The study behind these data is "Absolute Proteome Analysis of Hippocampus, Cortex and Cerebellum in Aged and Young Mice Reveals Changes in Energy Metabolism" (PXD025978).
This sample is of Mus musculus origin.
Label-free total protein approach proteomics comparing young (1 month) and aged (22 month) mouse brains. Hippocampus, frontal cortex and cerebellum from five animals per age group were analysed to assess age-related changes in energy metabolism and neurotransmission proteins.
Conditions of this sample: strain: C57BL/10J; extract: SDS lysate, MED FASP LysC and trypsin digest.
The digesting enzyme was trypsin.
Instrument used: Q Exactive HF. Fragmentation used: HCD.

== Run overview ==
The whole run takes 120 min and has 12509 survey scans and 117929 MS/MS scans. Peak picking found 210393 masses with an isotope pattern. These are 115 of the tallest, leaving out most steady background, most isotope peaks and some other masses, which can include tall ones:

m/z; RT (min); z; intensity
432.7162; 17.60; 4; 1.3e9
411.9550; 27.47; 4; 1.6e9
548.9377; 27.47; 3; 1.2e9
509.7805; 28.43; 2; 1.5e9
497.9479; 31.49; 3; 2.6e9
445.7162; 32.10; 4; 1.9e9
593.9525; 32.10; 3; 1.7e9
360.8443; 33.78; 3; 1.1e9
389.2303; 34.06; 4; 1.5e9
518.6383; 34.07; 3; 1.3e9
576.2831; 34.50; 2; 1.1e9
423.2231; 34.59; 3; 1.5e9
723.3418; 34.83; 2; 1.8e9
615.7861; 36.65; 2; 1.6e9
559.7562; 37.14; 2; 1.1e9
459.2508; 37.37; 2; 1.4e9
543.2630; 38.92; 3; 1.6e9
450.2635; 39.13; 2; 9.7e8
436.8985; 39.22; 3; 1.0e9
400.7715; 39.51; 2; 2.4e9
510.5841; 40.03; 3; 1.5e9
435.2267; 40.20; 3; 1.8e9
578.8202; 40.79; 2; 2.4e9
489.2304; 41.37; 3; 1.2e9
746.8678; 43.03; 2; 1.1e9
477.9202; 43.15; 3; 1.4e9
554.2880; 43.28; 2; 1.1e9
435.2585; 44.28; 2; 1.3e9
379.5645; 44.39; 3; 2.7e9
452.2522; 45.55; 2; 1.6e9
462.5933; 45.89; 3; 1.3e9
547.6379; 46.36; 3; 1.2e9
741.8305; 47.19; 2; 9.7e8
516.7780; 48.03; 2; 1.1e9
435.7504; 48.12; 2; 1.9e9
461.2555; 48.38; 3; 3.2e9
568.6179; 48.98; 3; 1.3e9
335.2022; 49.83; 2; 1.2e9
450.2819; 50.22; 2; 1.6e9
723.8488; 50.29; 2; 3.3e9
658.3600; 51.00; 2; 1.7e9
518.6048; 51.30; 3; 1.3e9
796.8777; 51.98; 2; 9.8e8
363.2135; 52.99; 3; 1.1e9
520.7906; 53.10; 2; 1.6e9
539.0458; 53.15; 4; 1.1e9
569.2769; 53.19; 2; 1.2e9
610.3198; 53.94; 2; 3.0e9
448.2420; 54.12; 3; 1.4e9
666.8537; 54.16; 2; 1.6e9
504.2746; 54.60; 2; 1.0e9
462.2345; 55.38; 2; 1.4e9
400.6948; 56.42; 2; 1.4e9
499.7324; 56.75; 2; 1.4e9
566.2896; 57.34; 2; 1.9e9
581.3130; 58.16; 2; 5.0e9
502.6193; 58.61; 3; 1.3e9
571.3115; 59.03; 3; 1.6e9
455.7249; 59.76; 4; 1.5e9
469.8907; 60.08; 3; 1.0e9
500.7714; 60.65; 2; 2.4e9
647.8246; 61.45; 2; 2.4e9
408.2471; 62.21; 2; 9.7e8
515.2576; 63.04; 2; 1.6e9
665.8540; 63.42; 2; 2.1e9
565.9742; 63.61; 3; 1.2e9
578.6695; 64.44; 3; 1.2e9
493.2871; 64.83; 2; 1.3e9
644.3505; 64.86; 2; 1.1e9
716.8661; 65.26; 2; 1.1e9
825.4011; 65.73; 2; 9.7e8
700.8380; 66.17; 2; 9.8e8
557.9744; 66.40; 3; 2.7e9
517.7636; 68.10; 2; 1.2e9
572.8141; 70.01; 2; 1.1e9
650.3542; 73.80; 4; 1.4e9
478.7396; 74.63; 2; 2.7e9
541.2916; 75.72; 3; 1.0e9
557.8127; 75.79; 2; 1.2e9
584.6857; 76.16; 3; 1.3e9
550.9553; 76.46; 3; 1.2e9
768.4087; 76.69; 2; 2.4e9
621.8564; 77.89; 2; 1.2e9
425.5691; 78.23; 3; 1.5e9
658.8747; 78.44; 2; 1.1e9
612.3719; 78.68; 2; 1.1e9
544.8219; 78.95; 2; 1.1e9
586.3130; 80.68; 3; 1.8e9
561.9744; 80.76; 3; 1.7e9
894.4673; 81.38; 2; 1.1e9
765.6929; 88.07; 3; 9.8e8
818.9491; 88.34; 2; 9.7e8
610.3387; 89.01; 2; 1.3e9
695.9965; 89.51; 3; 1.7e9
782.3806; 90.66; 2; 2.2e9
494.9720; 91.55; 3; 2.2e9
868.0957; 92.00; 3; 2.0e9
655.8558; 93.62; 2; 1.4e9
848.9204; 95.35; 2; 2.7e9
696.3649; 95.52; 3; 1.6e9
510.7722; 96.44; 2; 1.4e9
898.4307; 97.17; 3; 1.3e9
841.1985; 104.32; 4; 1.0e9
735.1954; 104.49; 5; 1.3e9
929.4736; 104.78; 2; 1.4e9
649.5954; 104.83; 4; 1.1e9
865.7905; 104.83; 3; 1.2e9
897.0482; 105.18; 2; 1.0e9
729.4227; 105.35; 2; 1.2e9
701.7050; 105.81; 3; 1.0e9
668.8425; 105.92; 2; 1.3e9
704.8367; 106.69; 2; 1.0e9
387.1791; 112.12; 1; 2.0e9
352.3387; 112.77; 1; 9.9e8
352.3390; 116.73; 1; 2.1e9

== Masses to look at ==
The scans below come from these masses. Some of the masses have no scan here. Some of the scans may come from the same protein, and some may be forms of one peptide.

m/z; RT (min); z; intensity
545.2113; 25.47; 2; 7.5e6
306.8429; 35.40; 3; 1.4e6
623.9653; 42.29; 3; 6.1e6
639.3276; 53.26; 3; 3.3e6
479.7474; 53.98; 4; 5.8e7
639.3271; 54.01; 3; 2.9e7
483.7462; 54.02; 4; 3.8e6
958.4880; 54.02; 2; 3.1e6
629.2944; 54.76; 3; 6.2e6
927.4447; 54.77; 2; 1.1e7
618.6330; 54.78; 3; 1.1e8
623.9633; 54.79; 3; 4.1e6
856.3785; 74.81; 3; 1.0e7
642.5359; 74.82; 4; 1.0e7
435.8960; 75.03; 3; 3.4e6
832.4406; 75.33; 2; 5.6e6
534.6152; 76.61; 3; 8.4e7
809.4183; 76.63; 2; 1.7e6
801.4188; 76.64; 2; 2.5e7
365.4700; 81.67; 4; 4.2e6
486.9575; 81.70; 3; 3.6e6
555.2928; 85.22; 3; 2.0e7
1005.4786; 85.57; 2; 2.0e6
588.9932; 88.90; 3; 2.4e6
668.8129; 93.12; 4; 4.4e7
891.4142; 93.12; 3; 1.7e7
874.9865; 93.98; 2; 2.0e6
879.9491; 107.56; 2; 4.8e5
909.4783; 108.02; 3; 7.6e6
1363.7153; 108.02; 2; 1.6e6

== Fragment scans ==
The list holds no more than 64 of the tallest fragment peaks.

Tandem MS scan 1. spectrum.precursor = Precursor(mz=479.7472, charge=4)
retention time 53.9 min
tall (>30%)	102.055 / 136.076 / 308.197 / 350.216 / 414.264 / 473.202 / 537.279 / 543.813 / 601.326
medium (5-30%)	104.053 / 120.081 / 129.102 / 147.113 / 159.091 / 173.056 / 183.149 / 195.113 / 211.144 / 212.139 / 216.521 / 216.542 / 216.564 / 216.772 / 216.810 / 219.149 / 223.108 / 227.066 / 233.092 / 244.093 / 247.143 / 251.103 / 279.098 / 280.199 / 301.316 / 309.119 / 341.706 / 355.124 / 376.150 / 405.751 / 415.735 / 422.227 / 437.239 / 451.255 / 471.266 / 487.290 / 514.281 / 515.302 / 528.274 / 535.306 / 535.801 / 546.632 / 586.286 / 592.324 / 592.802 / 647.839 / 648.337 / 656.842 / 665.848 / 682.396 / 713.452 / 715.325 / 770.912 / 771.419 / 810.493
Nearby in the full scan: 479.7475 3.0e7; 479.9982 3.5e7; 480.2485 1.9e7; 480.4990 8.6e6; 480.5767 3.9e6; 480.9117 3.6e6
Hits:
- YDPPLEDGAMPSARLRK	99%
Protein: F-actin-capping protein subunit beta (Capzb, P47757)
Matched peaks: y10 2+ at 543.813, y7 2+ at 414.264, y11 2+ at 601.326, b4 at 473.202, imm E at 102.055, internal PPL at 308.197, imm Y at 136.076, y12-H2O 2+ at 656.842, imm M at 104.053, y12 2+ at 665.848, b5 at 586.286, b3 at 376.150, y7-NH3 at 810.493, y9 2+ at 515.302, y7-NH3 2+ at 405.751, internal DGA at 244.093, internal PPLE at 437.239, b2 at 279.098, y15 3+ at 546.632, a2 at 251.103, internal DG at 173.056, y11-H2O 2+ at 592.324, internal PL-CO at 183.149, y14 2+ isotope at 771.419, y1-H2O at 129.102, b6 at 715.325, internal PP at 195.113, y8-NH3 2+ at 471.266, y1 at 147.113, internal PL at 211.144, y14 3+ at 514.281, y14 2+ at 770.912

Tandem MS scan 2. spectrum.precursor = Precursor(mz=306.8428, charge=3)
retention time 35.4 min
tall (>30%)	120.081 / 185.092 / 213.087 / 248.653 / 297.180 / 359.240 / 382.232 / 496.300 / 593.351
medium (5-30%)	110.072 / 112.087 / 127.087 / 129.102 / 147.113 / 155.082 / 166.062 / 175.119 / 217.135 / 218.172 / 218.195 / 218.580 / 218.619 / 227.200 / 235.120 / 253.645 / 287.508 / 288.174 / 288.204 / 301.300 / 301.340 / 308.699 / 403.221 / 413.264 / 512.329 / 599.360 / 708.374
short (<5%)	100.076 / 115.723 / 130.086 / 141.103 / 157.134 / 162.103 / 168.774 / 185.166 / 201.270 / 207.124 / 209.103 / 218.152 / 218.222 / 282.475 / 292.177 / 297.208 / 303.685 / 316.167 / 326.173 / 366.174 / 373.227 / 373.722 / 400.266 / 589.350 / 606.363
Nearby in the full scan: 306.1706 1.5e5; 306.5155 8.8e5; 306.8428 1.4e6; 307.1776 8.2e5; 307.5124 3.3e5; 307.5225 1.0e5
Hits:
- IPDPHALR	99%
Protein: Oxaloacetate tautomerase FAHD1, mitochondrial (Fahd1, Q8R0F8)
Matched peaks: y5 2+ at 297.180, y5 at 593.351, y4 2+ at 248.653, y3 at 359.240, internal PD at 213.087, y4 at 496.300, internal PD-CO at 185.092, y1 at 175.119, internal PH at 235.120, imm H at 110.072, y2 at 288.204, y6 at 708.374, imm R-NH3 at 112.087, y7 2+ at 403.221, internal PH-CO at 207.124, b3 at 326.173, b6 2+ at 316.167, internal HA at 209.103

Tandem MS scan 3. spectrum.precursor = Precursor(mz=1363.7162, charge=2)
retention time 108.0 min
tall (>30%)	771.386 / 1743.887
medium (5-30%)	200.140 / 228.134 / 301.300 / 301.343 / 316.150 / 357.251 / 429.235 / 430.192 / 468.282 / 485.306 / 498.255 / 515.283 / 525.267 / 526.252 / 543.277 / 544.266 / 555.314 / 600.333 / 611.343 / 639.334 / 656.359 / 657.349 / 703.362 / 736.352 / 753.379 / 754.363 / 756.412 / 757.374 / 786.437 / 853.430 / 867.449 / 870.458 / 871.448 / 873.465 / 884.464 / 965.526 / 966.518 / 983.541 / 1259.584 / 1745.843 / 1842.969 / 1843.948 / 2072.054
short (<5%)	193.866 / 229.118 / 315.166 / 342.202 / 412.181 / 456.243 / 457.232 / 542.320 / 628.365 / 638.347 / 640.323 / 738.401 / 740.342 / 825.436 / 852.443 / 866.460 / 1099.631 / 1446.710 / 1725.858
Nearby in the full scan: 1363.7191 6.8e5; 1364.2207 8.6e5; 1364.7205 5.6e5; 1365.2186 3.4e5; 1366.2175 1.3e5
Hits:
- NLSDLIDLVPSLCEDLLSSVDQPLK	99%
Protein: F-actin-capping protein subunit beta (Capzb, P47757)
Matched peaks: y16 at 1743.887, b7 at 771.386, b5 at 543.277, b4 at 430.192, b8 at 884.464, b9 at 983.541, b5-NH3 at 526.252, b8-NH3 at 867.449, b6-NH3 at 639.334, b7-NH3 at 754.363, b2 at 228.134, y17 at 1842.969, b6 at 656.359, b9-NH3 at 966.518, y8 at 873.465, a5 at 515.283, y3 at 357.251, internal LSDL at 429.235, y7 at 786.437, y4-NH3 at 468.282, internal LSD at 316.150, b7-H2O at 753.379, y4 at 485.306, y5 at 600.333, a2 at 200.140, b9-H2O at 965.526, b5-H2O at 525.267, a6 at 628.365, y10 at 1099.631, b3 at 315.166, b4-H2O at 412.181, b6-H2O at 638.347, internal DLID at 457.232, internal DL at 229.118, internal DLI at 342.202, y13 at 1446.710, b8-H2O at 866.460, y16-H2O at 1725.858

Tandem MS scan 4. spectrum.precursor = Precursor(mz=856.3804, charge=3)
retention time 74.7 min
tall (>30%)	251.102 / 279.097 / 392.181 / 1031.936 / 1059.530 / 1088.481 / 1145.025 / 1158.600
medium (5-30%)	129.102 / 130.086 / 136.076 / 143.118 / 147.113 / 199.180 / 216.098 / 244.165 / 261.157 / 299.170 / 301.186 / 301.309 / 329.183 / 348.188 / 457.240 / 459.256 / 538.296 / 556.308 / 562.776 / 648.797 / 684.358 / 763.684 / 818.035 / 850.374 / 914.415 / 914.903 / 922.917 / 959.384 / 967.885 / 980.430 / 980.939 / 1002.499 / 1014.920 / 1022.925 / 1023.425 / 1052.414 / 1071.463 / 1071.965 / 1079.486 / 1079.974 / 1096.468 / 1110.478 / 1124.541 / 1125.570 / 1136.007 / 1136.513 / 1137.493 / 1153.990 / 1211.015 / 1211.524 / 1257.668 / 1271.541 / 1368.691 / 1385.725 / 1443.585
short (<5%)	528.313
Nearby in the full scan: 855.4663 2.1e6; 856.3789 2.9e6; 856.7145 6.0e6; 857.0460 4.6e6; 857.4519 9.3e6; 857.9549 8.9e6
Hits:
- DYLLCDYNRDGDSYRSPWSNK	99%
Protein: F-actin-capping protein subunit beta (Capzb, P47757)
Matched peaks: a2 at 251.102, b2 at 279.097, y18 2+ at 1088.481, y17 2+ at 1031.936, b3 at 392.181, y19 2+ at 1145.025, y1-H2O at 129.102, y18-NH3 2+ at 1079.974, y15 2+ at 922.917, y9 2+ at 562.776, y17-NH3 2+ at 1023.425, y1 at 147.113, y19 3+ at 763.684, y16 2+ isotope at 980.939, b20 2+ isotope at 1211.524, y11 2+ at 648.797, imm Y at 136.076, y19-NH3 2+ at 1136.513, y1-NH3 at 130.086, y16 2+ at 980.430, y18-H2O 2+ at 1079.486, y2 at 261.157, y9 at 1124.541, y20 3+ at 818.035, y3 at 348.188, b10 at 1271.541, b12 at 1443.585, y15-NH3 2+ at 914.415, p-H2O 3+ at 850.374, b20 2+ at 1211.015, y19-H2O 2+ at 1136.007, b19 2+ at 1153.990, b18 2+ at 1110.478, y17-H2O 2+ at 1022.925

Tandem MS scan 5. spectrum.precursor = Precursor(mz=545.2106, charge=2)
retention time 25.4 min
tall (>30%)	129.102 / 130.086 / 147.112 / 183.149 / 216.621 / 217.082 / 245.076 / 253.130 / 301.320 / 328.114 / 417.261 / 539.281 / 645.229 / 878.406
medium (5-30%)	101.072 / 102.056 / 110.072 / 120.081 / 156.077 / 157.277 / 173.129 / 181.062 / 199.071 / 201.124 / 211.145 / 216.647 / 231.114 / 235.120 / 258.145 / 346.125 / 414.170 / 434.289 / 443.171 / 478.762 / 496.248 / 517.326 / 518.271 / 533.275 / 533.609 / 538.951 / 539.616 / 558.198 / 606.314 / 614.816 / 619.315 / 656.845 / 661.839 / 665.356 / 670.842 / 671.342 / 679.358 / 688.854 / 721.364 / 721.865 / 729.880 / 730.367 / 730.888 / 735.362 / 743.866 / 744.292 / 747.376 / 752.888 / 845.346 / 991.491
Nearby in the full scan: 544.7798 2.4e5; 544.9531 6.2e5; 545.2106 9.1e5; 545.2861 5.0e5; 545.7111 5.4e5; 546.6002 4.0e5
Hits:
- DETVSDCSPH	99%
Protein: F-actin-capping protein subunit beta (Capzb, P47757)
Matched peaks: y6 at 645.229, y2 at 253.130, b2 at 245.076, a2 at 217.082, b3-H2O at 328.114, y2-H2O at 235.120, b3 at 346.125, y1 at 156.077, y4 at 443.171, imm H at 110.072, imm E at 102.056, y8 at 845.346, y5 at 558.198, y7 at 744.292, y8-H2O 2+ at 414.170

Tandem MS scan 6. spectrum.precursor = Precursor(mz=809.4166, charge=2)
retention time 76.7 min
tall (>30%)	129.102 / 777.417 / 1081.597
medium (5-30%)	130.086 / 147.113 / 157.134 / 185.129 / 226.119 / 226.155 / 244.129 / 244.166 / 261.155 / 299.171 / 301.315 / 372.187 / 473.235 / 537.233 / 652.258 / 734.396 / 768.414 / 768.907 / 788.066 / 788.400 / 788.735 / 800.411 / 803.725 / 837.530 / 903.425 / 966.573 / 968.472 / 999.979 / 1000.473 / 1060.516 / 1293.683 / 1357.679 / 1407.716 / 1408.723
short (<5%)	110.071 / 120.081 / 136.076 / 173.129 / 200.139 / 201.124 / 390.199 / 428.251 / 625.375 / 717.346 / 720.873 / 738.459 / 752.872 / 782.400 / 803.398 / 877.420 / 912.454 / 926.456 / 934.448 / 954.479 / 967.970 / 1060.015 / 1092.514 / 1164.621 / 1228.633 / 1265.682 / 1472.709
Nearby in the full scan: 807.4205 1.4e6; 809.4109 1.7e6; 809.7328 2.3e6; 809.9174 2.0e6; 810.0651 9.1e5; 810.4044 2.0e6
Hits:
- IANIGRLVEDM(+15.99)ENK	99%
Protein: F-actin-capping protein subunit beta (Capzb, P47757)
Matched peaks: p-CH4SO 2+ at 777.417, y1-H2O at 129.102, b10 at 1081.597, y2 at 261.155, y1 at 147.113, b3 at 299.171, b8 at 837.530, y4 at 537.233, b9 at 966.573, b12-CH4SO at 1293.683, y1-NH3 at 130.086, y4-CH4SO at 473.235, p-H2O 2+ at 800.411, b2 at 185.129, y2-NH3 at 244.129, b12 at 1357.679, a2 at 157.134, b13-CH4SO isotope at 1408.723, y3-H2O at 372.187, y5 at 652.258, b13-CH4SO at 1407.716, b6 at 625.375, b11 at 1228.633, y3 at 390.199, y13-CH4SO 2+ at 720.873, y13 2+ at 752.872, b7 at 738.459

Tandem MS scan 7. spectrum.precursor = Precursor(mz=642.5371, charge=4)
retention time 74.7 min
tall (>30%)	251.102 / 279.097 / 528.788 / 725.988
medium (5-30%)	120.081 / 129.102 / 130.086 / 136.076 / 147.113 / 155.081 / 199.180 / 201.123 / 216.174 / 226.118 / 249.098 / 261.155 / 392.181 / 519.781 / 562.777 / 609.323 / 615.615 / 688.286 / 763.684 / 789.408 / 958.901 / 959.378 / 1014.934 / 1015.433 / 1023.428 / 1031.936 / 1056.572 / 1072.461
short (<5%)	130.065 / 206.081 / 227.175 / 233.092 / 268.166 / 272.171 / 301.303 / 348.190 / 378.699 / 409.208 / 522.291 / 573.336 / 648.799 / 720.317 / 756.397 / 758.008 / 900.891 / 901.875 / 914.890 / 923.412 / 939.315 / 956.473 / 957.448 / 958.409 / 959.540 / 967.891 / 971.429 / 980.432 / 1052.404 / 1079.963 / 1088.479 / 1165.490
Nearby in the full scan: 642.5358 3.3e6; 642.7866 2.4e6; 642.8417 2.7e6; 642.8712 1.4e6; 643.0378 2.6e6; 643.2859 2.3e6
The same neutral mass as scan 4, at another charge and at about the same time. Shared peaks include scan 4's y2, y3, y9 2+, y11 2+, y16 2+, y17 2+, y18 2+ and y19 3+.
Hits:
- DYLLCDYNRDGDSYRSPWSNK	99%
Protein: F-actin-capping protein subunit beta (Capzb, P47757)
Matched peaks: a2 at 251.102, b2 at 279.097, y18 3+ at 725.988, y1-H2O at 129.102, y19 3+ at 763.684, imm Y at 136.076, y9 2+ at 562.777, internal LL-CO at 199.180, y1 at 147.113, y17 2+ at 1031.936, y1-NH3 at 130.086, y17-NH3 2+ at 1023.428, b3 at 392.181, y15 3+ at 615.615, y2 at 261.155, internal LL at 227.175, y3 at 348.190, y11 2+ at 648.799, y18 2+ at 1088.479, y16 2+ at 980.432, y16-H2O 2+ at 971.429, y18-NH3 2+ at 1079.963

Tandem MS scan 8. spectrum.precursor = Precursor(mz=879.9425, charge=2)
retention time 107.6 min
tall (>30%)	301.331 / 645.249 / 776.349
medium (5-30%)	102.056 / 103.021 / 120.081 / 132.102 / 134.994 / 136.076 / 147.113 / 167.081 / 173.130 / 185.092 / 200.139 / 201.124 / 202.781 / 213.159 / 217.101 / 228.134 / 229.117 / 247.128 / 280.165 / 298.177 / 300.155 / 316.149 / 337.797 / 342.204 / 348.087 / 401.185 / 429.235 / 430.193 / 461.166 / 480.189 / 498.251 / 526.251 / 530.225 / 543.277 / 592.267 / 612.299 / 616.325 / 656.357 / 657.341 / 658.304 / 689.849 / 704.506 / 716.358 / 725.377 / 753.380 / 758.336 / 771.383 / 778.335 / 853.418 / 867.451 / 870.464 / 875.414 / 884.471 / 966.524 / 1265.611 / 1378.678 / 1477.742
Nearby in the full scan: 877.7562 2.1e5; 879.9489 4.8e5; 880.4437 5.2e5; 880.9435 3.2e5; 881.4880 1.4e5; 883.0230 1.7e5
Against scan 3, this peptide measures about 967.55 Da lighter. Shared peaks include that scan's b2, b4, b5, b6, b7 and b8. Moved by the same mass: that scan's y16 to 776.349 (y7 here), y17 to 875.414 (y8 here).
Hits:
- NLSDLIDLVPSLCEDL	99%
Protein: F-actin-capping protein subunit beta (Capzb, P47757)
Matched peaks: y7 at 776.349, internal PSLCED at 645.249, internal PSLCE at 530.225, y2 at 247.128, internal PSLC at 401.185, b2 at 228.134, y8 at 875.414, internal PSL-H2O at 280.165, b5 at 543.277, b4 at 430.193, b7 at 771.383, y4-H2O at 461.166, y1 at 132.102, internal LSD at 316.149, internal DLI at 342.204, a2 at 200.139, y2-H2O at 229.117, internal PSL at 298.177, y5 at 592.267, b8 at 884.471, b6 at 656.357, y7-H2O at 758.336, internal CED at 348.087, b8-NH3 at 867.451, imm E at 102.056, b5-NH3 at 526.251, internal LSDL at 429.235, b7-H2O at 753.380

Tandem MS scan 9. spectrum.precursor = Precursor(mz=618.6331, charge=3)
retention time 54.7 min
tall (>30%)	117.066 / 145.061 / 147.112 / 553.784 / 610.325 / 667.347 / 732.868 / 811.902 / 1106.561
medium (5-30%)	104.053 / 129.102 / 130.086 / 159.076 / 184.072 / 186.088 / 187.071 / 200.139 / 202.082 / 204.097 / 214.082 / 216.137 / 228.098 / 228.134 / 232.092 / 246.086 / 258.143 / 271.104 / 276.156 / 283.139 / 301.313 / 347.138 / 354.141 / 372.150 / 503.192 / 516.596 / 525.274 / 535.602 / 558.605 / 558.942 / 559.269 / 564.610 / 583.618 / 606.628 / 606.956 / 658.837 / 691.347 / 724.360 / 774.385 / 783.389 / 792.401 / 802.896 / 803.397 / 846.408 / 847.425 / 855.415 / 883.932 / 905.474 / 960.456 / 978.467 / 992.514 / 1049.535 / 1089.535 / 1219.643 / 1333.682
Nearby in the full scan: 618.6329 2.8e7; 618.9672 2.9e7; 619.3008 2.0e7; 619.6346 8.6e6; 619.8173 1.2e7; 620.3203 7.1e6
Hits:
- SGSGTMNLGGSLTRQMEK	99%
Protein: F-actin-capping protein subunit beta (Capzb, P47757)
Matched peaks: b2 at 145.061, y12 2+ at 667.347, y10 2+ at 553.784, y13 2+ at 732.868, y10 at 1106.561, y11 2+ at 610.325, y15 2+ at 811.902, a2 at 117.066, y1 at 147.112, y14 2+ at 783.389, y1-H2O at 129.102, y16 2+ at 855.415, internal NL-CO at 200.139, b3 at 232.092, imm M at 104.053, y1-NH3 at 130.086, y9 at 1049.535, y15-H2O 2+ isotope at 803.397, b5-H2O at 372.150, y15-H2O 2+ at 802.896, y9 2+ at 525.274, y2 at 276.156, b3-H2O at 214.082, y2-H2O at 258.143, y17 2+ at 883.932, b4-H2O at 271.104, y16-H2O 2+ at 846.408, y12-NH3 2+ at 658.837, y6 at 792.401, y11 at 1219.643, internal NL at 228.134, y10-NH3 at 1089.535, y12 at 1333.682, internal TMN at 347.138, internal GSG-H2O at 184.072, a3 at 204.097, internal GT at 159.076, b6-H2O at 503.192, y8 at 992.514, y6-H2O at 774.385, y5 at 691.347, internal GSG at 202.082

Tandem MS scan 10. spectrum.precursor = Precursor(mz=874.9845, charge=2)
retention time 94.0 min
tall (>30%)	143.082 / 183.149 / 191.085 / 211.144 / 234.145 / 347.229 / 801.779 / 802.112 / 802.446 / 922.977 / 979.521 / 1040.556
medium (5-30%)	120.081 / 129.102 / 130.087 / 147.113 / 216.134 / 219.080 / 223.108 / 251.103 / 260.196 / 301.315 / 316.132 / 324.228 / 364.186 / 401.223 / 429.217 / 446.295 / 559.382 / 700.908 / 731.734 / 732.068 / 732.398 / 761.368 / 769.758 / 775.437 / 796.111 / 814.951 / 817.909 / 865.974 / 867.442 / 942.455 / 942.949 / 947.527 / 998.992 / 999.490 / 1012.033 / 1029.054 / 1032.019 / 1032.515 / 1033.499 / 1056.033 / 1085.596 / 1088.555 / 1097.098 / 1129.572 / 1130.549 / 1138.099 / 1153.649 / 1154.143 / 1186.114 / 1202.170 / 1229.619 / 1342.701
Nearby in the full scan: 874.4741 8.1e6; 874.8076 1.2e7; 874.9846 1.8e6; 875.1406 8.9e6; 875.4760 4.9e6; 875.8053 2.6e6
Hits:
- EMRSTVLSEPVLFLK	70%
- something else	30%
Protein: Oxaloacetate tautomerase FAHD1, mitochondrial (Fahd1, Q8R0F8), if the peptide is right
Matched peaks: y1 at 147.113, y1-H2O at 129.102, b9 at 1033.499, y1-NH3 at 130.087, imm F at 120.081, b11 at 1229.619, b10 at 1130.549, y2 at 260.196, p-H2O 2+ at 865.974, b12 at 1342.701

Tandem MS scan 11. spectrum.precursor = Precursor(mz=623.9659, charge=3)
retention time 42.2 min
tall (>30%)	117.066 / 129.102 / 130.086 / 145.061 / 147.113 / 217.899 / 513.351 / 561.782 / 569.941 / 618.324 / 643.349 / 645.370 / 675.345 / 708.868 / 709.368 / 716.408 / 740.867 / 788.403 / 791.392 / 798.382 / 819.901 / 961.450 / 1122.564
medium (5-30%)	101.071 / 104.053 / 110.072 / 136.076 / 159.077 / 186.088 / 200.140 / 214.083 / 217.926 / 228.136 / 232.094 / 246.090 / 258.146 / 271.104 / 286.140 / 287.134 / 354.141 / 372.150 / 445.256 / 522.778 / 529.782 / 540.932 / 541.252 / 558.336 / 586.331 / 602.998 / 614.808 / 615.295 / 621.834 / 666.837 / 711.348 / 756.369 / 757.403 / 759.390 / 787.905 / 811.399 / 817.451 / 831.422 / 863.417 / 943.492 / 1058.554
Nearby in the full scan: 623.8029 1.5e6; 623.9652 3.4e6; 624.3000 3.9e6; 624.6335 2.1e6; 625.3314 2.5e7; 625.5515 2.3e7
Against scan 9, this peptide measures about 16.00 Da heavier. The peaks in common include scan 9's b2, b3 and y1. Moved by the same mass, divided by the ion's charge: scan 9's y10 to 1122.564, y10 2+ to 561.782, y11 2+ to 618.324, y12 2+ to 675.345, y13 2+ to 740.867.
Hits:
- SGSGTMNLGGSLTRQM(+15.99)EK	90%
Protein: F-actin-capping protein subunit beta (Capzb, P47757)
Matched peaks: y10 2+ at 561.782, b2 at 145.061, y12 2+ at 675.345, y13 2+ at 740.867, y11 2+ at 618.324, a2 at 117.066, y15 2+ at 819.901, y1 at 147.113, y10 at 1122.564, y1-H2O at 129.102, y5-CH4SO at 643.349, y15-CH4SO 2+ isotope at 788.403, y13-CH4SO 2+ isotope at 709.368, y13-CH4SO 2+ at 708.868, y14 2+ at 791.392, y1-NH3 at 130.086, y15-CH4SO 2+ at 787.905, y10-CH4SO 2+ at 529.782, imm Q at 101.071, b5-H2O at 372.150, b3 at 232.094, internal NL-CO at 200.140, y10-CH4SO at 1058.554, y16 2+ at 863.417, internal GT at 159.077, b4-H2O at 271.104, imm M at 104.053, b3-H2O at 214.083, y16-CH4SO 2+ at 831.422, y2-H2O at 258.146, internal NL at 228.136, y12-NH3 2+ at 666.837, internal MN at 246.090, y14-CH4SO 2+ at 759.390

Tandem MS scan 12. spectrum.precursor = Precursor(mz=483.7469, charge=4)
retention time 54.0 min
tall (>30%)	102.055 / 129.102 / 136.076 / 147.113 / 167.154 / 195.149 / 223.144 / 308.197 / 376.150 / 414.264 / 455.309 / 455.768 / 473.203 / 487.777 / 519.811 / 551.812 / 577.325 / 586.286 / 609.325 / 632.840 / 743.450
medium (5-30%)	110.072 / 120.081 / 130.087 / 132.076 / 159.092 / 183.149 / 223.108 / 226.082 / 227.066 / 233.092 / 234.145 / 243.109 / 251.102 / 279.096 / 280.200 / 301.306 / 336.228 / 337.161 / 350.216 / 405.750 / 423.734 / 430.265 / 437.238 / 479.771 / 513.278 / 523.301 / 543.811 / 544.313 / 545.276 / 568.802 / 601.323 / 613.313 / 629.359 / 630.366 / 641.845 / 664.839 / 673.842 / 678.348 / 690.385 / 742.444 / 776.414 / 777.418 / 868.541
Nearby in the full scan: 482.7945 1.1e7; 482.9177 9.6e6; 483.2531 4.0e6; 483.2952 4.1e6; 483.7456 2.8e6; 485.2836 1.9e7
Against scan 1, this peptide measures about 16.00 Da heavier. Shared peaks include that scan's b2, b3, b4, b5, y1 and y7 2+. Moved by the same mass, divided by the ion's charge: that scan's y9 2+ to 523.301, y10 2+ to 551.812, y11 2+ to 609.325, y12 2+ to 673.842.
Hits:
- YDPPLEDGAM(+15.99)PSARLRK	99%
Protein: F-actin-capping protein subunit beta (Capzb, P47757)
Matched peaks: b4 at 473.203, y7 2+ at 414.264, imm Y at 136.076, y11-CH4SO 2+ at 577.325, y10-CH4SO 2+ at 519.811, y11 2+ at 609.325, imm E at 102.055, y10 2+ at 551.812, y1-H2O at 129.102, internal PPL at 308.197, y1 at 147.113, y8 2+ at 487.777, b5 at 586.286, b3 at 376.150, y12-CH4SO 2+ at 641.845, y12 2+ at 673.842, y12-H2O 2+ at 664.839, y1-NH3 at 130.087, b2 at 279.096, y7-NH3 2+ at 405.750, a2 at 251.102, internal PPLE at 437.238, y9 2+ at 523.301

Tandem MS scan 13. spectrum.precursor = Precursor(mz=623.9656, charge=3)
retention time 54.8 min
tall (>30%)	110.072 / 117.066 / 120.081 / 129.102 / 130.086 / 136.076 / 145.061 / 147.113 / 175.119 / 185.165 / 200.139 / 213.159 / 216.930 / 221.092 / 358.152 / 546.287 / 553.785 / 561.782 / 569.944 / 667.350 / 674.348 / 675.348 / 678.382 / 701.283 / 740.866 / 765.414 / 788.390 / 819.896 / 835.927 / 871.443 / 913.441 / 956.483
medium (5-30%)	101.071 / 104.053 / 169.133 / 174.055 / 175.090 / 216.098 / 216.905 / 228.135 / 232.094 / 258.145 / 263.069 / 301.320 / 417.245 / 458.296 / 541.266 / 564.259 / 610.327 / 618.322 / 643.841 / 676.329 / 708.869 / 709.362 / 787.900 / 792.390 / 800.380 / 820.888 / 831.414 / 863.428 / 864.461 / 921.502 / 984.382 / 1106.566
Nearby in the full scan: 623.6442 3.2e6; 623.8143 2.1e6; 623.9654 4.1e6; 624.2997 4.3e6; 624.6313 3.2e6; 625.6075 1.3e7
Same precursor as scan 11, but 13 min later. A modification may sit on another residue here, which would move the fragments between the two sites. Recurring here: that scan's b2, b3, y1, y13 2+, y15 2+ and y16 2+.
Hits:
- SGSGTM(+15.99)NLGGSLTRQMEK	90%
Protein: F-actin-capping protein subunit beta (Capzb, P47757)
Matched peaks: b2 at 145.061, y1 at 147.113, y1-H2O at 129.102, y13 2+ at 740.866, y10 2+ at 553.785, y12 2+ at 667.350, y1-NH3 at 130.086, a2 at 117.066, y15 2+ at 819.896, y13-CH4SO 2+ at 708.869, y10 at 1106.566, y16 2+ at 863.428, imm Q at 101.071, y16-CH4SO 2+ at 831.414, internal LGG at 228.135, y11 2+ at 610.327, y15-CH4SO 2+ at 787.900, imm M at 104.053, b3 at 232.094, y2-H2O at 258.145, y6 at 792.390
Probable second peptide in the scan: IVYGHLDDPANQEIER (3+, m/z 623.64): y1 at 175.119, b2 at 213.159, y3 at 417.245, y4 at 546.287, y5 at 674.348, y6 at 788.390, b8 at 913.441, y8 at 956.483

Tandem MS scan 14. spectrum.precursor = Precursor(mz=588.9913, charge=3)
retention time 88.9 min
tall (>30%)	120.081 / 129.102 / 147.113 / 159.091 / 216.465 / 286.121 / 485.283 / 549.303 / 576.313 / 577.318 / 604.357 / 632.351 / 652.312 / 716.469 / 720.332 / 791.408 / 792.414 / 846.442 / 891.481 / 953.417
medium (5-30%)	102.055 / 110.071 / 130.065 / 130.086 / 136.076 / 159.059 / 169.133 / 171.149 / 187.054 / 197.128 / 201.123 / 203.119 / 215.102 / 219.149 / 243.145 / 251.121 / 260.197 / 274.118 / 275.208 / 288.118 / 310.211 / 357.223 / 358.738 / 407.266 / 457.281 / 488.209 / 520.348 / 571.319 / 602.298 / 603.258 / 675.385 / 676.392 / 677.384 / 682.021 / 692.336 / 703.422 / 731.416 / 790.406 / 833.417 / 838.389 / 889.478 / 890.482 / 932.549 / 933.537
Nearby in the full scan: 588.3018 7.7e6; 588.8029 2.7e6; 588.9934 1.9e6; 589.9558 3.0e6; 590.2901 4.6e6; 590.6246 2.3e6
Hits:
- EM(+15.99)RSTVLSEPVLFLK	99%
Protein: Oxaloacetate tautomerase FAHD1, mitochondrial (Fahd1, Q8R0F8)
Matched peaks: imm F at 120.081, y6 at 716.469, y1 at 147.113, y1-H2O at 129.102, b6 at 720.332, internal PVLF at 457.281, y1-NH3 at 130.086, y8 at 932.549, y6 2+ at 358.738, y4 at 520.348, a1 at 102.055, y3 at 407.266, b7 at 833.417, y5 2+ at 310.211, y2 at 260.197, b5-H2O at 603.258, a6 at 692.336

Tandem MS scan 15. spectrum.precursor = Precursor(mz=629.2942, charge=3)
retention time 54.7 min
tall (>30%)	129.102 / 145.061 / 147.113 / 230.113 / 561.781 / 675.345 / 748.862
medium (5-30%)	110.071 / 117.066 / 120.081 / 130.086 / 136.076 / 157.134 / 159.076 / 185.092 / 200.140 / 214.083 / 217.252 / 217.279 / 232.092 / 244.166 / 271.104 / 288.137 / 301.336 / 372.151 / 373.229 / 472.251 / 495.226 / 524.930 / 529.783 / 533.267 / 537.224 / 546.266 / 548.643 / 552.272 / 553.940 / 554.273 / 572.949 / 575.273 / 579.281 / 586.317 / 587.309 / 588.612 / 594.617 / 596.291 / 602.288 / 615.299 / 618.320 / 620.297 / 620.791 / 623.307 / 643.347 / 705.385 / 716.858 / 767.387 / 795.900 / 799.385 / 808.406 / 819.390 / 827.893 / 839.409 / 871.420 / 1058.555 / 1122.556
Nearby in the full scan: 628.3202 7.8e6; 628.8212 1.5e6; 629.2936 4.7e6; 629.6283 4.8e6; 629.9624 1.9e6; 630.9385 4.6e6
Relative to scan 11, this peptide measures about 15.98 Da heavier. Recurring here: scan 11's b2, b3, y1, y10, y10 2+, y11 2+ and y12 2+. Moved by the same mass, divided by the ion's charge: scan 11's y13 2+ to 748.862, y14 2+ to 799.385, y15 2+ to 827.893, y16 2+ to 871.420.
Hits:
- SGSGTM(+15.99)NLGGSLTRQM(+15.99)EK	99%
Protein: F-actin-capping protein subunit beta (Capzb, P47757)
Matched peaks: y10 2+ at 561.781, b2 at 145.061, y1-H2O at 129.102, y12 2+ at 675.345, y13 2+ at 748.862, y1 at 147.113, y13-CH4SO 2+ at 716.858, y10-CH4SO 2+ at 529.783, y9 2+ at 533.267, y11 2+ at 618.320, y15-CH4SO 2+ at 795.900, a2 at 117.066, y5-CH4SO at 643.347, y1-NH3 at 130.086, y15 2+ at 827.893, y10 at 1122.556, y14-CH4SO 2+ at 767.387, y16-CH4SO 2+ at 839.409, b3 at 232.092, b3-H2O at 214.083, b4-H2O at 271.104, y14 2+ at 799.385, y10-CH4SO at 1058.555, y16 2+ at 871.420, y15-NH3 2+ at 819.390, b5-H2O at 372.151

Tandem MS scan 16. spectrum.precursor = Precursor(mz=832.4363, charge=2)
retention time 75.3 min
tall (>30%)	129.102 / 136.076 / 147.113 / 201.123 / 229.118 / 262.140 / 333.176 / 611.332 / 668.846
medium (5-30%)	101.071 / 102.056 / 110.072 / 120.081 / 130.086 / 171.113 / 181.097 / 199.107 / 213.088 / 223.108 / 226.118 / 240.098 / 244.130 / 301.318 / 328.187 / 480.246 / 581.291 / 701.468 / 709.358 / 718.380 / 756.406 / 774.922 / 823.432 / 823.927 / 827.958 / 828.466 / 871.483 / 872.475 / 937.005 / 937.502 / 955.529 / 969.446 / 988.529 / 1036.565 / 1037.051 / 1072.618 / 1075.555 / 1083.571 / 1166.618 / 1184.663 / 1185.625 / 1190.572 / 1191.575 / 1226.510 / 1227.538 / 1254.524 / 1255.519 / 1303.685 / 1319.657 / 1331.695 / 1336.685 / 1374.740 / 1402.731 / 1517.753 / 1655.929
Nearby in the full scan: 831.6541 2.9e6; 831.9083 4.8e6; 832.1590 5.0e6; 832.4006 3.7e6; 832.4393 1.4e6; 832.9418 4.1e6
Hits:
- DIVN(+0.98)GLRSVQTFADK	98%
Protein: a variant or close relative of F-actin-capping protein subunit beta (Capzb, P47757)
Matched peaks: y11 2+ at 611.332, y1 at 147.113, a2 at 201.123, y2 at 262.140, b2 at 229.118, y12 2+ at 668.846, y3 at 333.176, y1-H2O at 129.102, imm F at 120.081, y1-NH3 at 130.086, y13 2+ at 718.380, p-NH3 2+ at 823.927, y12 at 1336.685, y14 2+ at 774.922, y4 at 480.246, b14 at 1517.753, b13 at 1402.731, y5 at 581.291, b10 at 1083.571, b12 at 1331.695, b9-H2O at 937.502, p-H2O 2+ at 823.432, internal GL at 171.113, imm Q at 101.071, b9 at 955.529, y2-H2O at 244.130, b3 at 328.187, a13 at 1374.740, b11-H2O at 1166.618, y12-NH3 at 1319.657, y6 at 709.358

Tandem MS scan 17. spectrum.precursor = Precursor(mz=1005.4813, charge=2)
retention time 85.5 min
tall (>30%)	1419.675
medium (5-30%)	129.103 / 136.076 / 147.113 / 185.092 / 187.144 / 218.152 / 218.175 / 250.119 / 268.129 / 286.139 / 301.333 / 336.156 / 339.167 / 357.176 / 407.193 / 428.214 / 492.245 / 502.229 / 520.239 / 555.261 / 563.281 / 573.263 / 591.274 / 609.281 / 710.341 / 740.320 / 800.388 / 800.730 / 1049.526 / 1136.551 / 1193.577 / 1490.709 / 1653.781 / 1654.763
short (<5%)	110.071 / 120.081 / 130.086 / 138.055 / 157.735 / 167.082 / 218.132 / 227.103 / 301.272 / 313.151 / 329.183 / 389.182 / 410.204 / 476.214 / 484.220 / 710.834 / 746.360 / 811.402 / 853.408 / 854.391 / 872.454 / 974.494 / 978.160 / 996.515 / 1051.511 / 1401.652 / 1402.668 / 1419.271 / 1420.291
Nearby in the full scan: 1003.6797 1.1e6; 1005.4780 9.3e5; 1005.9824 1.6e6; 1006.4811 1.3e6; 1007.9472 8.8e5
Hits:
- PSTAYAPEGSPVLMPAYCR	99%
Protein: Oxaloacetate tautomerase FAHD1, mitochondrial (Fahd1, Q8R0F8)
Matched peaks: y13 at 1419.675, y5 at 609.281, y14 at 1490.709, y9 at 1049.526, b4 at 357.176, b5 at 520.239, b6 at 591.274, a5 at 492.245, b3-H2O at 268.129, a6 at 563.281, b4-H2O at 339.167, b3 at 286.139, y11 at 1193.577, y15 at 1653.781, b6-H2O at 573.263, y6 at 740.320, imm Y at 136.076, y13 2+ at 710.341, y10 at 1136.551, b5-H2O at 502.229, internal TAYA at 407.193, b2 at 185.092, internal TAY at 336.156, a4 at 329.183, internal PE at 227.103, y16-NH3 2+ at 854.391, y7 at 853.408, b2-H2O at 167.082

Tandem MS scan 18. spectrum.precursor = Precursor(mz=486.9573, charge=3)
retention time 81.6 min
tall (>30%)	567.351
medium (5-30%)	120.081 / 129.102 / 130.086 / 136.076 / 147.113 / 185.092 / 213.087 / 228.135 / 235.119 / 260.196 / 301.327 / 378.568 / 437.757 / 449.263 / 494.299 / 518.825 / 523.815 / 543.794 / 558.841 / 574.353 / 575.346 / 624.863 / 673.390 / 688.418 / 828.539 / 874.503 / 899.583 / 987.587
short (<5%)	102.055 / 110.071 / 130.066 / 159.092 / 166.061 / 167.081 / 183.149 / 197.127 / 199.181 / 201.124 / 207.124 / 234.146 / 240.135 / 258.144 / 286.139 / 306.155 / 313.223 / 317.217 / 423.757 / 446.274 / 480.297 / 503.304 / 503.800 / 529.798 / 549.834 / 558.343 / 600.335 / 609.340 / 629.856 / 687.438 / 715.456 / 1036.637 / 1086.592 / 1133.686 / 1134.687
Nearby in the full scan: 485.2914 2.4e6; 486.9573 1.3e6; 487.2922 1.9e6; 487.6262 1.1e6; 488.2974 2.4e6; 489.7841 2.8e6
Compared with scan 2, the neutral mass is about 540.34 Da heavier. Shifted by that mass, divided by the ion's charge: that scan's y1 to 715.456 (y5 here), y2 to 828.539 (y6 here), y3 to 899.583 (y7 here), y4 to 1036.637 (y8 here), y4 2+ to 518.825 (y8 2+ here).
Hits:
- IPDPHALRLWLK	99%
Protein: Oxaloacetate tautomerase FAHD1, mitochondrial (Fahd1, Q8R0F8)
Matched peaks: y9 2+ at 567.351, y8 2+ at 518.825, y1 at 147.113, internal PD at 213.087, y7 at 899.583, y11 3+ at 449.263, internal PH at 235.119, y11 2+ at 673.390, y1-H2O at 129.102, internal PD-CO at 185.092, y1-NH3 at 130.086, y2 at 260.196, y10 2+ at 624.863, y9 3+ at 378.568, y6 at 828.539, y9-NH3 2+ at 558.841, imm H at 110.071, imm W at 159.092, a2 at 183.149, y8 at 1036.637, b10 2+ at 600.335, internal PH-CO at 207.124, internal PHA at 306.155, y9 isotope at 1134.687, y3 at 446.274, y5 at 715.456, y9 at 1133.686

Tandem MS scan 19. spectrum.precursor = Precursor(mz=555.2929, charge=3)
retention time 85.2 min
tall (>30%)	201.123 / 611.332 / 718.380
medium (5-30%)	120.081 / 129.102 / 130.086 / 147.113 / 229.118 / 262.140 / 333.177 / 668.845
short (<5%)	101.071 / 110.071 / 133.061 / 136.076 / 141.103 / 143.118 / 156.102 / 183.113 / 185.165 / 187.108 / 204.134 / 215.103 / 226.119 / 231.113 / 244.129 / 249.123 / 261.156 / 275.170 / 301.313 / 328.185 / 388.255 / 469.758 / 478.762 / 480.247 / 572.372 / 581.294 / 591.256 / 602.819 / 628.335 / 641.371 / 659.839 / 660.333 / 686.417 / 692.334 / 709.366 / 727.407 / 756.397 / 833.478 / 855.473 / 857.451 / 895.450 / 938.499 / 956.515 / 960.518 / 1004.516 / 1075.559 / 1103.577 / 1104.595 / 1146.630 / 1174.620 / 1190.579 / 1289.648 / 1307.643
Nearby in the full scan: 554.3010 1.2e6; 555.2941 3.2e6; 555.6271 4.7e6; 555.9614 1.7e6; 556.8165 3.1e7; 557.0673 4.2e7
The same neutral mass as scan 16, at another charge, but 10 min later. Recurring here: that scan's y1, y2, y3, y4, y5, y11 2+, y12 2+ and y13 2+.
Hits:
- DIVN(+0.98)GLRSVQTFADK	90%
Protein: a variant or close relative of F-actin-capping protein subunit beta (Capzb, P47757)
Matched peaks: a2 at 201.123, y13 2+ at 718.380, y11 2+ at 611.332, y12 2+ at 668.845, b2 at 229.118, imm F at 120.081, y1 at 147.113, y2 at 262.140, y1-H2O at 129.102, y3 at 333.177, y1-NH3 at 130.086, y5 at 581.294, internal TF at 249.123, y4 at 480.247, y2-H2O at 244.129, y10-H2O at 1146.630, y12-NH3 2+ at 660.333, internal SV at 187.108, internal TF-H2O at 231.113, internal VN(+0.98) at 215.103, imm Q at 101.071, y12-H2O 2+ at 659.839, y11-NH3 2+ at 602.819, b9-NH3 at 938.499, y8 at 895.450, b3 at 328.185

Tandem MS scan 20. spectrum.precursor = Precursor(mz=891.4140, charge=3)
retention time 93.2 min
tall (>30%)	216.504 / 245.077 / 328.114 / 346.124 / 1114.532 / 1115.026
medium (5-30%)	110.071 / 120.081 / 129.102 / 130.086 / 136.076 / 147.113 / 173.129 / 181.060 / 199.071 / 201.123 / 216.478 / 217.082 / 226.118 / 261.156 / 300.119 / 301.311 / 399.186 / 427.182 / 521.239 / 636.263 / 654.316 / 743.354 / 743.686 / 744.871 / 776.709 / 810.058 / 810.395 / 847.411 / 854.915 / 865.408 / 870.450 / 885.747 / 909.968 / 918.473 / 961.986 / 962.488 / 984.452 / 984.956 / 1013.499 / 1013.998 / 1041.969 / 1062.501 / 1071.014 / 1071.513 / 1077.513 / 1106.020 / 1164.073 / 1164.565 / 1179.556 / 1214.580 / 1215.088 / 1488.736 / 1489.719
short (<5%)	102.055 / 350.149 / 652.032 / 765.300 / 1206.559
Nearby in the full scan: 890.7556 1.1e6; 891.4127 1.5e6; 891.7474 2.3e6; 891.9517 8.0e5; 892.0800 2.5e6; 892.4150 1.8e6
Hits:
- DETVSDCSPHIANIGRLVEDMENK	99%
Protein: F-actin-capping protein subunit beta (Capzb, P47757)
Matched peaks: y20 2+ isotope at 1115.026, y20 2+ at 1114.532, b3-H2O at 328.114, b2 at 245.077, b3 at 346.124, y21 2+ isotope at 1164.565, a2 at 217.082, y18 2+ isotope at 1013.998, y2 at 261.156, y16 2+ at 918.473, y19 2+ isotope at 1071.513, b4-H2O at 427.182, internal TV-CO at 173.129, y1-H2O at 129.102, y18 2+ at 1013.499, y4 at 521.239, y1 at 147.113, y21 2+ at 1164.073, y22 2+ isotope at 1215.088, y19 2+ at 1071.014, y20-NH3 2+ at 1106.020, internal TV at 201.123, y22 3+ isotope at 810.395, imm H at 110.071, y17 2+ isotope at 962.488, y13 at 1488.736, y1-NH3 at 130.086, y17 2+ at 961.986, y22 3+ at 810.058, y13 2+ at 744.871, p-NH3 3+ at 885.747, y22 2+ at 1214.580, y19-NH3 2+ at 1062.501, y16-NH3 2+ at 909.968, y5 at 636.263, imm E at 102.055, b22 2+ at 1206.559, y6 at 765.300

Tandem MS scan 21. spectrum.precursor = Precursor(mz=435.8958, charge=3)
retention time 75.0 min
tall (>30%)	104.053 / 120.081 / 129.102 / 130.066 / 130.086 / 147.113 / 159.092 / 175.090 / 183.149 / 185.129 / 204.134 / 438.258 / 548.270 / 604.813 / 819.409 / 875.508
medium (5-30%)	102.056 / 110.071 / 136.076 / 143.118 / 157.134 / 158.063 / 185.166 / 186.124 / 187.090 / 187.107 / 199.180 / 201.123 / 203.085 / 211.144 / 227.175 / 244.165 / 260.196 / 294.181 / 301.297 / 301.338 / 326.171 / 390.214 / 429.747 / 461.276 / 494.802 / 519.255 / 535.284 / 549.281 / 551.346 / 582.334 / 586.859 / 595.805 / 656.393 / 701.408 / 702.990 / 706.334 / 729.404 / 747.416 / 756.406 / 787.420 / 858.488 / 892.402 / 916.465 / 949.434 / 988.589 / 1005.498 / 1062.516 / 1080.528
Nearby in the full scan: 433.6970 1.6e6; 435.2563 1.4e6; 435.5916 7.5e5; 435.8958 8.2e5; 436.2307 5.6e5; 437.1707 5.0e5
Hits:
- PLSRFWEWGK	99%
Protein: Oxaloacetate tautomerase FAHD1, mitochondrial (Fahd1, Q8R0F8)
Matched peaks: y1-H2O at 129.102, y1 at 147.113, imm F at 120.081, y9 2+ at 604.813, imm W at 159.092, y1-NH3 at 130.086, y2 at 204.134, a2 at 183.149, y8 2+ at 548.270, y3 at 390.214, b7 at 916.465, b2 at 211.144, y2-H2O at 186.124, y2-NH3 at 187.107, y9-H2O 2+ at 595.805, imm E at 102.056, b6 at 787.420, y4 at 519.255

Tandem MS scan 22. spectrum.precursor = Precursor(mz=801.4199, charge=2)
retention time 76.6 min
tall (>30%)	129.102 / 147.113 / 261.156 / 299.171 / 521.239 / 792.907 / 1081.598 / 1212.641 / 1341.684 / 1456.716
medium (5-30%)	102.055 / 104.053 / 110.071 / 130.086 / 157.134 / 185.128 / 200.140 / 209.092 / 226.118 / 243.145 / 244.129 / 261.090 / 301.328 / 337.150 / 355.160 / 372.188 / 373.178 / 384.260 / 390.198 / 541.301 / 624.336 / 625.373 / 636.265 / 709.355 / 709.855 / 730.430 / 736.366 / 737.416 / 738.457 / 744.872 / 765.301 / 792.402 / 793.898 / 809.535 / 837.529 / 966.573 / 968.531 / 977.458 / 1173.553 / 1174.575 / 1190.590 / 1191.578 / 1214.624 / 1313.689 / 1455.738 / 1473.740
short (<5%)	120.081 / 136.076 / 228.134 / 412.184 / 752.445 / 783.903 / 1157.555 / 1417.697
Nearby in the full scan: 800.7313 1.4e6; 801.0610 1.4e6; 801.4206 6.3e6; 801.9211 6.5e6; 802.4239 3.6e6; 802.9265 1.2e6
Compared with scan 6, this peptide measures about 15.99 Da lighter. The peaks in common include that scan's b6, b7, b8, b9, b10, y1, y2 and y3. Shifted by that mass, divided by the ion's charge: that scan's b11 to 1212.641, b12 to 1341.684, y4 to 521.239, y5 to 636.265, y13 2+ to 744.872.
Hits:
- IANIGRLVEDMENK	99%
Protein: F-actin-capping protein subunit beta (Capzb, P47757)
Matched peaks: y2 at 261.156, b10 at 1081.598, y1-H2O at 129.102, b12 at 1341.684, y4 at 521.239, y1 at 147.113, p-NH3 2+ at 792.907, b3 at 299.171, b11 at 1212.641, b9 at 966.573, y2-NH3 at 244.129, y1-NH3 at 130.086, a12 at 1313.689, b13 at 1455.738, b8 at 837.529, b2 at 185.128, y3-H2O at 372.188, y5 at 636.265, y3 at 390.198, b10 2+ at 541.301, a2 at 157.134, y13 2+ at 744.872, y6 at 765.301, y10 at 1190.590, y12 2+ isotope at 709.855, y12 2+ at 709.355, y10-NH3 at 1173.553, b6 at 625.373, a8 at 809.535, internal NI-CO at 200.140, imm M at 104.053, imm E at 102.055, b7 at 738.457, internal ME at 261.090, y2-H2O at 243.145, y13-NH3 2+ at 736.366, y8 at 977.458, y12 at 1417.697, internal NI at 228.134

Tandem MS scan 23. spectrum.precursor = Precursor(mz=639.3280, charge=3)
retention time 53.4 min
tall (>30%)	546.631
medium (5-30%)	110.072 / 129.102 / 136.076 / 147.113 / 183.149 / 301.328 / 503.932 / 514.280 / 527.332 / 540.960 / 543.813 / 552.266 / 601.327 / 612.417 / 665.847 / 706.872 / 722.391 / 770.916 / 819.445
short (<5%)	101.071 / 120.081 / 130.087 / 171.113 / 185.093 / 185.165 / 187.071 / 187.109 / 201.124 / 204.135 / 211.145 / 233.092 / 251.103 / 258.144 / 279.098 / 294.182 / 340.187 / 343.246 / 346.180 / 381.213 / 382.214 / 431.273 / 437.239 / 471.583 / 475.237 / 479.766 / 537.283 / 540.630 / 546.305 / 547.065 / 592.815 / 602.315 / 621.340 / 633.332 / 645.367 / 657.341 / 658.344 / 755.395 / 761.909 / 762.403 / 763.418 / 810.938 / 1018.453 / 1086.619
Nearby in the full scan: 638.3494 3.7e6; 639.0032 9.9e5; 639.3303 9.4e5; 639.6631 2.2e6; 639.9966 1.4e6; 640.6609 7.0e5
The same neutral mass as scan 1, in a different charge state and at about the same time. Recurring here: scan 1's b2, y1, y10 2+, y11 2+, y12 2+, y14 2+, y14 3+ and y15 3+.
Hits:
- YDPPLEDGAMPSARLRK	90%
Protein: F-actin-capping protein subunit beta (Capzb, P47757)
Matched peaks: y15 3+ at 546.631, y14 2+ at 770.916, y10 2+ at 543.813, y14 3+ at 514.280, y11 2+ at 601.327, imm Y at 136.076, y12 2+ at 665.847, y15 2+ at 819.445, y13 2+ at 722.391, y1-H2O at 129.102, internal PPLED at 552.266, y1 at 147.113, b2 at 279.098, y1-NH3 at 130.087, a2 at 251.103, y11-NH3 2+ at 592.815, y14-NH3 2+ at 762.403, internal PPLE at 437.239, y10 at 1086.619, y14-H2O 2+ at 761.909, y12-NH3 2+ at 657.341, internal PLE at 340.187

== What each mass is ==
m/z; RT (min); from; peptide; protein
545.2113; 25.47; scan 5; DETVSDCSPH; Capzb
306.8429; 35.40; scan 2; IPDPHALR; Fahd1
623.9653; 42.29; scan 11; SGSGTMNLGGSLTRQM(+15.99)EK; Capzb
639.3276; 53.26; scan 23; YDPPLEDGAMPSARLRK; Capzb
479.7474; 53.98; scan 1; YDPPLEDGAMPSARLRK; Capzb
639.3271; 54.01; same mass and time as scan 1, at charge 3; YDPPLEDGAMPSARLRK; Capzb
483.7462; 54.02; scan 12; YDPPLEDGAM(+15.99)PSARLRK; Capzb
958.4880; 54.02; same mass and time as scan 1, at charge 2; YDPPLEDGAMPSARLRK; Capzb
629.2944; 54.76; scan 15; SGSGTM(+15.99)NLGGSLTRQM(+15.99)EK; Capzb
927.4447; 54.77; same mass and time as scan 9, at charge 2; SGSGTMNLGGSLTRQMEK; Capzb
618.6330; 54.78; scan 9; SGSGTMNLGGSLTRQMEK; Capzb
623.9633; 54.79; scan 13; SGSGTM(+15.99)NLGGSLTRQMEK; Capzb
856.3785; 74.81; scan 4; DYLLCDYNRDGDSYRSPWSNK; Capzb
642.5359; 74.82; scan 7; DYLLCDYNRDGDSYRSPWSNK; Capzb
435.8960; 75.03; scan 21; PLSRFWEWGK; Fahd1
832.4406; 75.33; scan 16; DIVN(+0.98)GLRSVQTFADK; a variant or close relative of Capzb
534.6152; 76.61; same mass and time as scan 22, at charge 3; IANIGRLVEDMENK; Capzb
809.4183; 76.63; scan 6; IANIGRLVEDM(+15.99)ENK; Capzb
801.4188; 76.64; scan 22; IANIGRLVEDMENK; Capzb
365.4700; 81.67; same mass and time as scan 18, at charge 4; IPDPHALRLWLK; Fahd1
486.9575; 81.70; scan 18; IPDPHALRLWLK; Fahd1
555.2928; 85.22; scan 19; DIVN(+0.98)GLRSVQTFADK; a variant or close relative of Capzb
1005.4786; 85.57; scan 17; PSTAYAPEGSPVLMPAYCR; Fahd1
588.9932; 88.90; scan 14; EM(+15.99)RSTVLSEPVLFLK; Fahd1
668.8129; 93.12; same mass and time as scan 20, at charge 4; DETVSDCSPHIANIGRLVEDMENK; Capzb
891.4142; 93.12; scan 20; DETVSDCSPHIANIGRLVEDMENK; Capzb
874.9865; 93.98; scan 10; EMRSTVLSEPVLFLK (uncertain); Fahd1, if the peptide is right
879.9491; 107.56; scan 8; NLSDLIDLVPSLCEDL; Capzb
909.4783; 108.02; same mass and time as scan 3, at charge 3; NLSDLIDLVPSLCEDLLSSVDQPLK; Capzb
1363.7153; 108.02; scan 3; NLSDLIDLVPSLCEDLLSSVDQPLK; Capzb

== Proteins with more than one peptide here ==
- Scans 1, 3, 4, 5, 6, 7, 8, 9, 11, 12, 13, 15, 16, 19, 20, 22 and 23: 9 peptides of F-actin-capping protein subunit beta (Capzb, P47757) or of its close relatives.
- Scans 2, 14, 17, 18 and 21: 5 peptides of Oxaloacetate tautomerase FAHD1, mitochondrial (Fahd1, Q8R0F8). These scans cover residues 6-15, 30-63 and 137-148 of its 221 residues. Scan 10 may belong here too.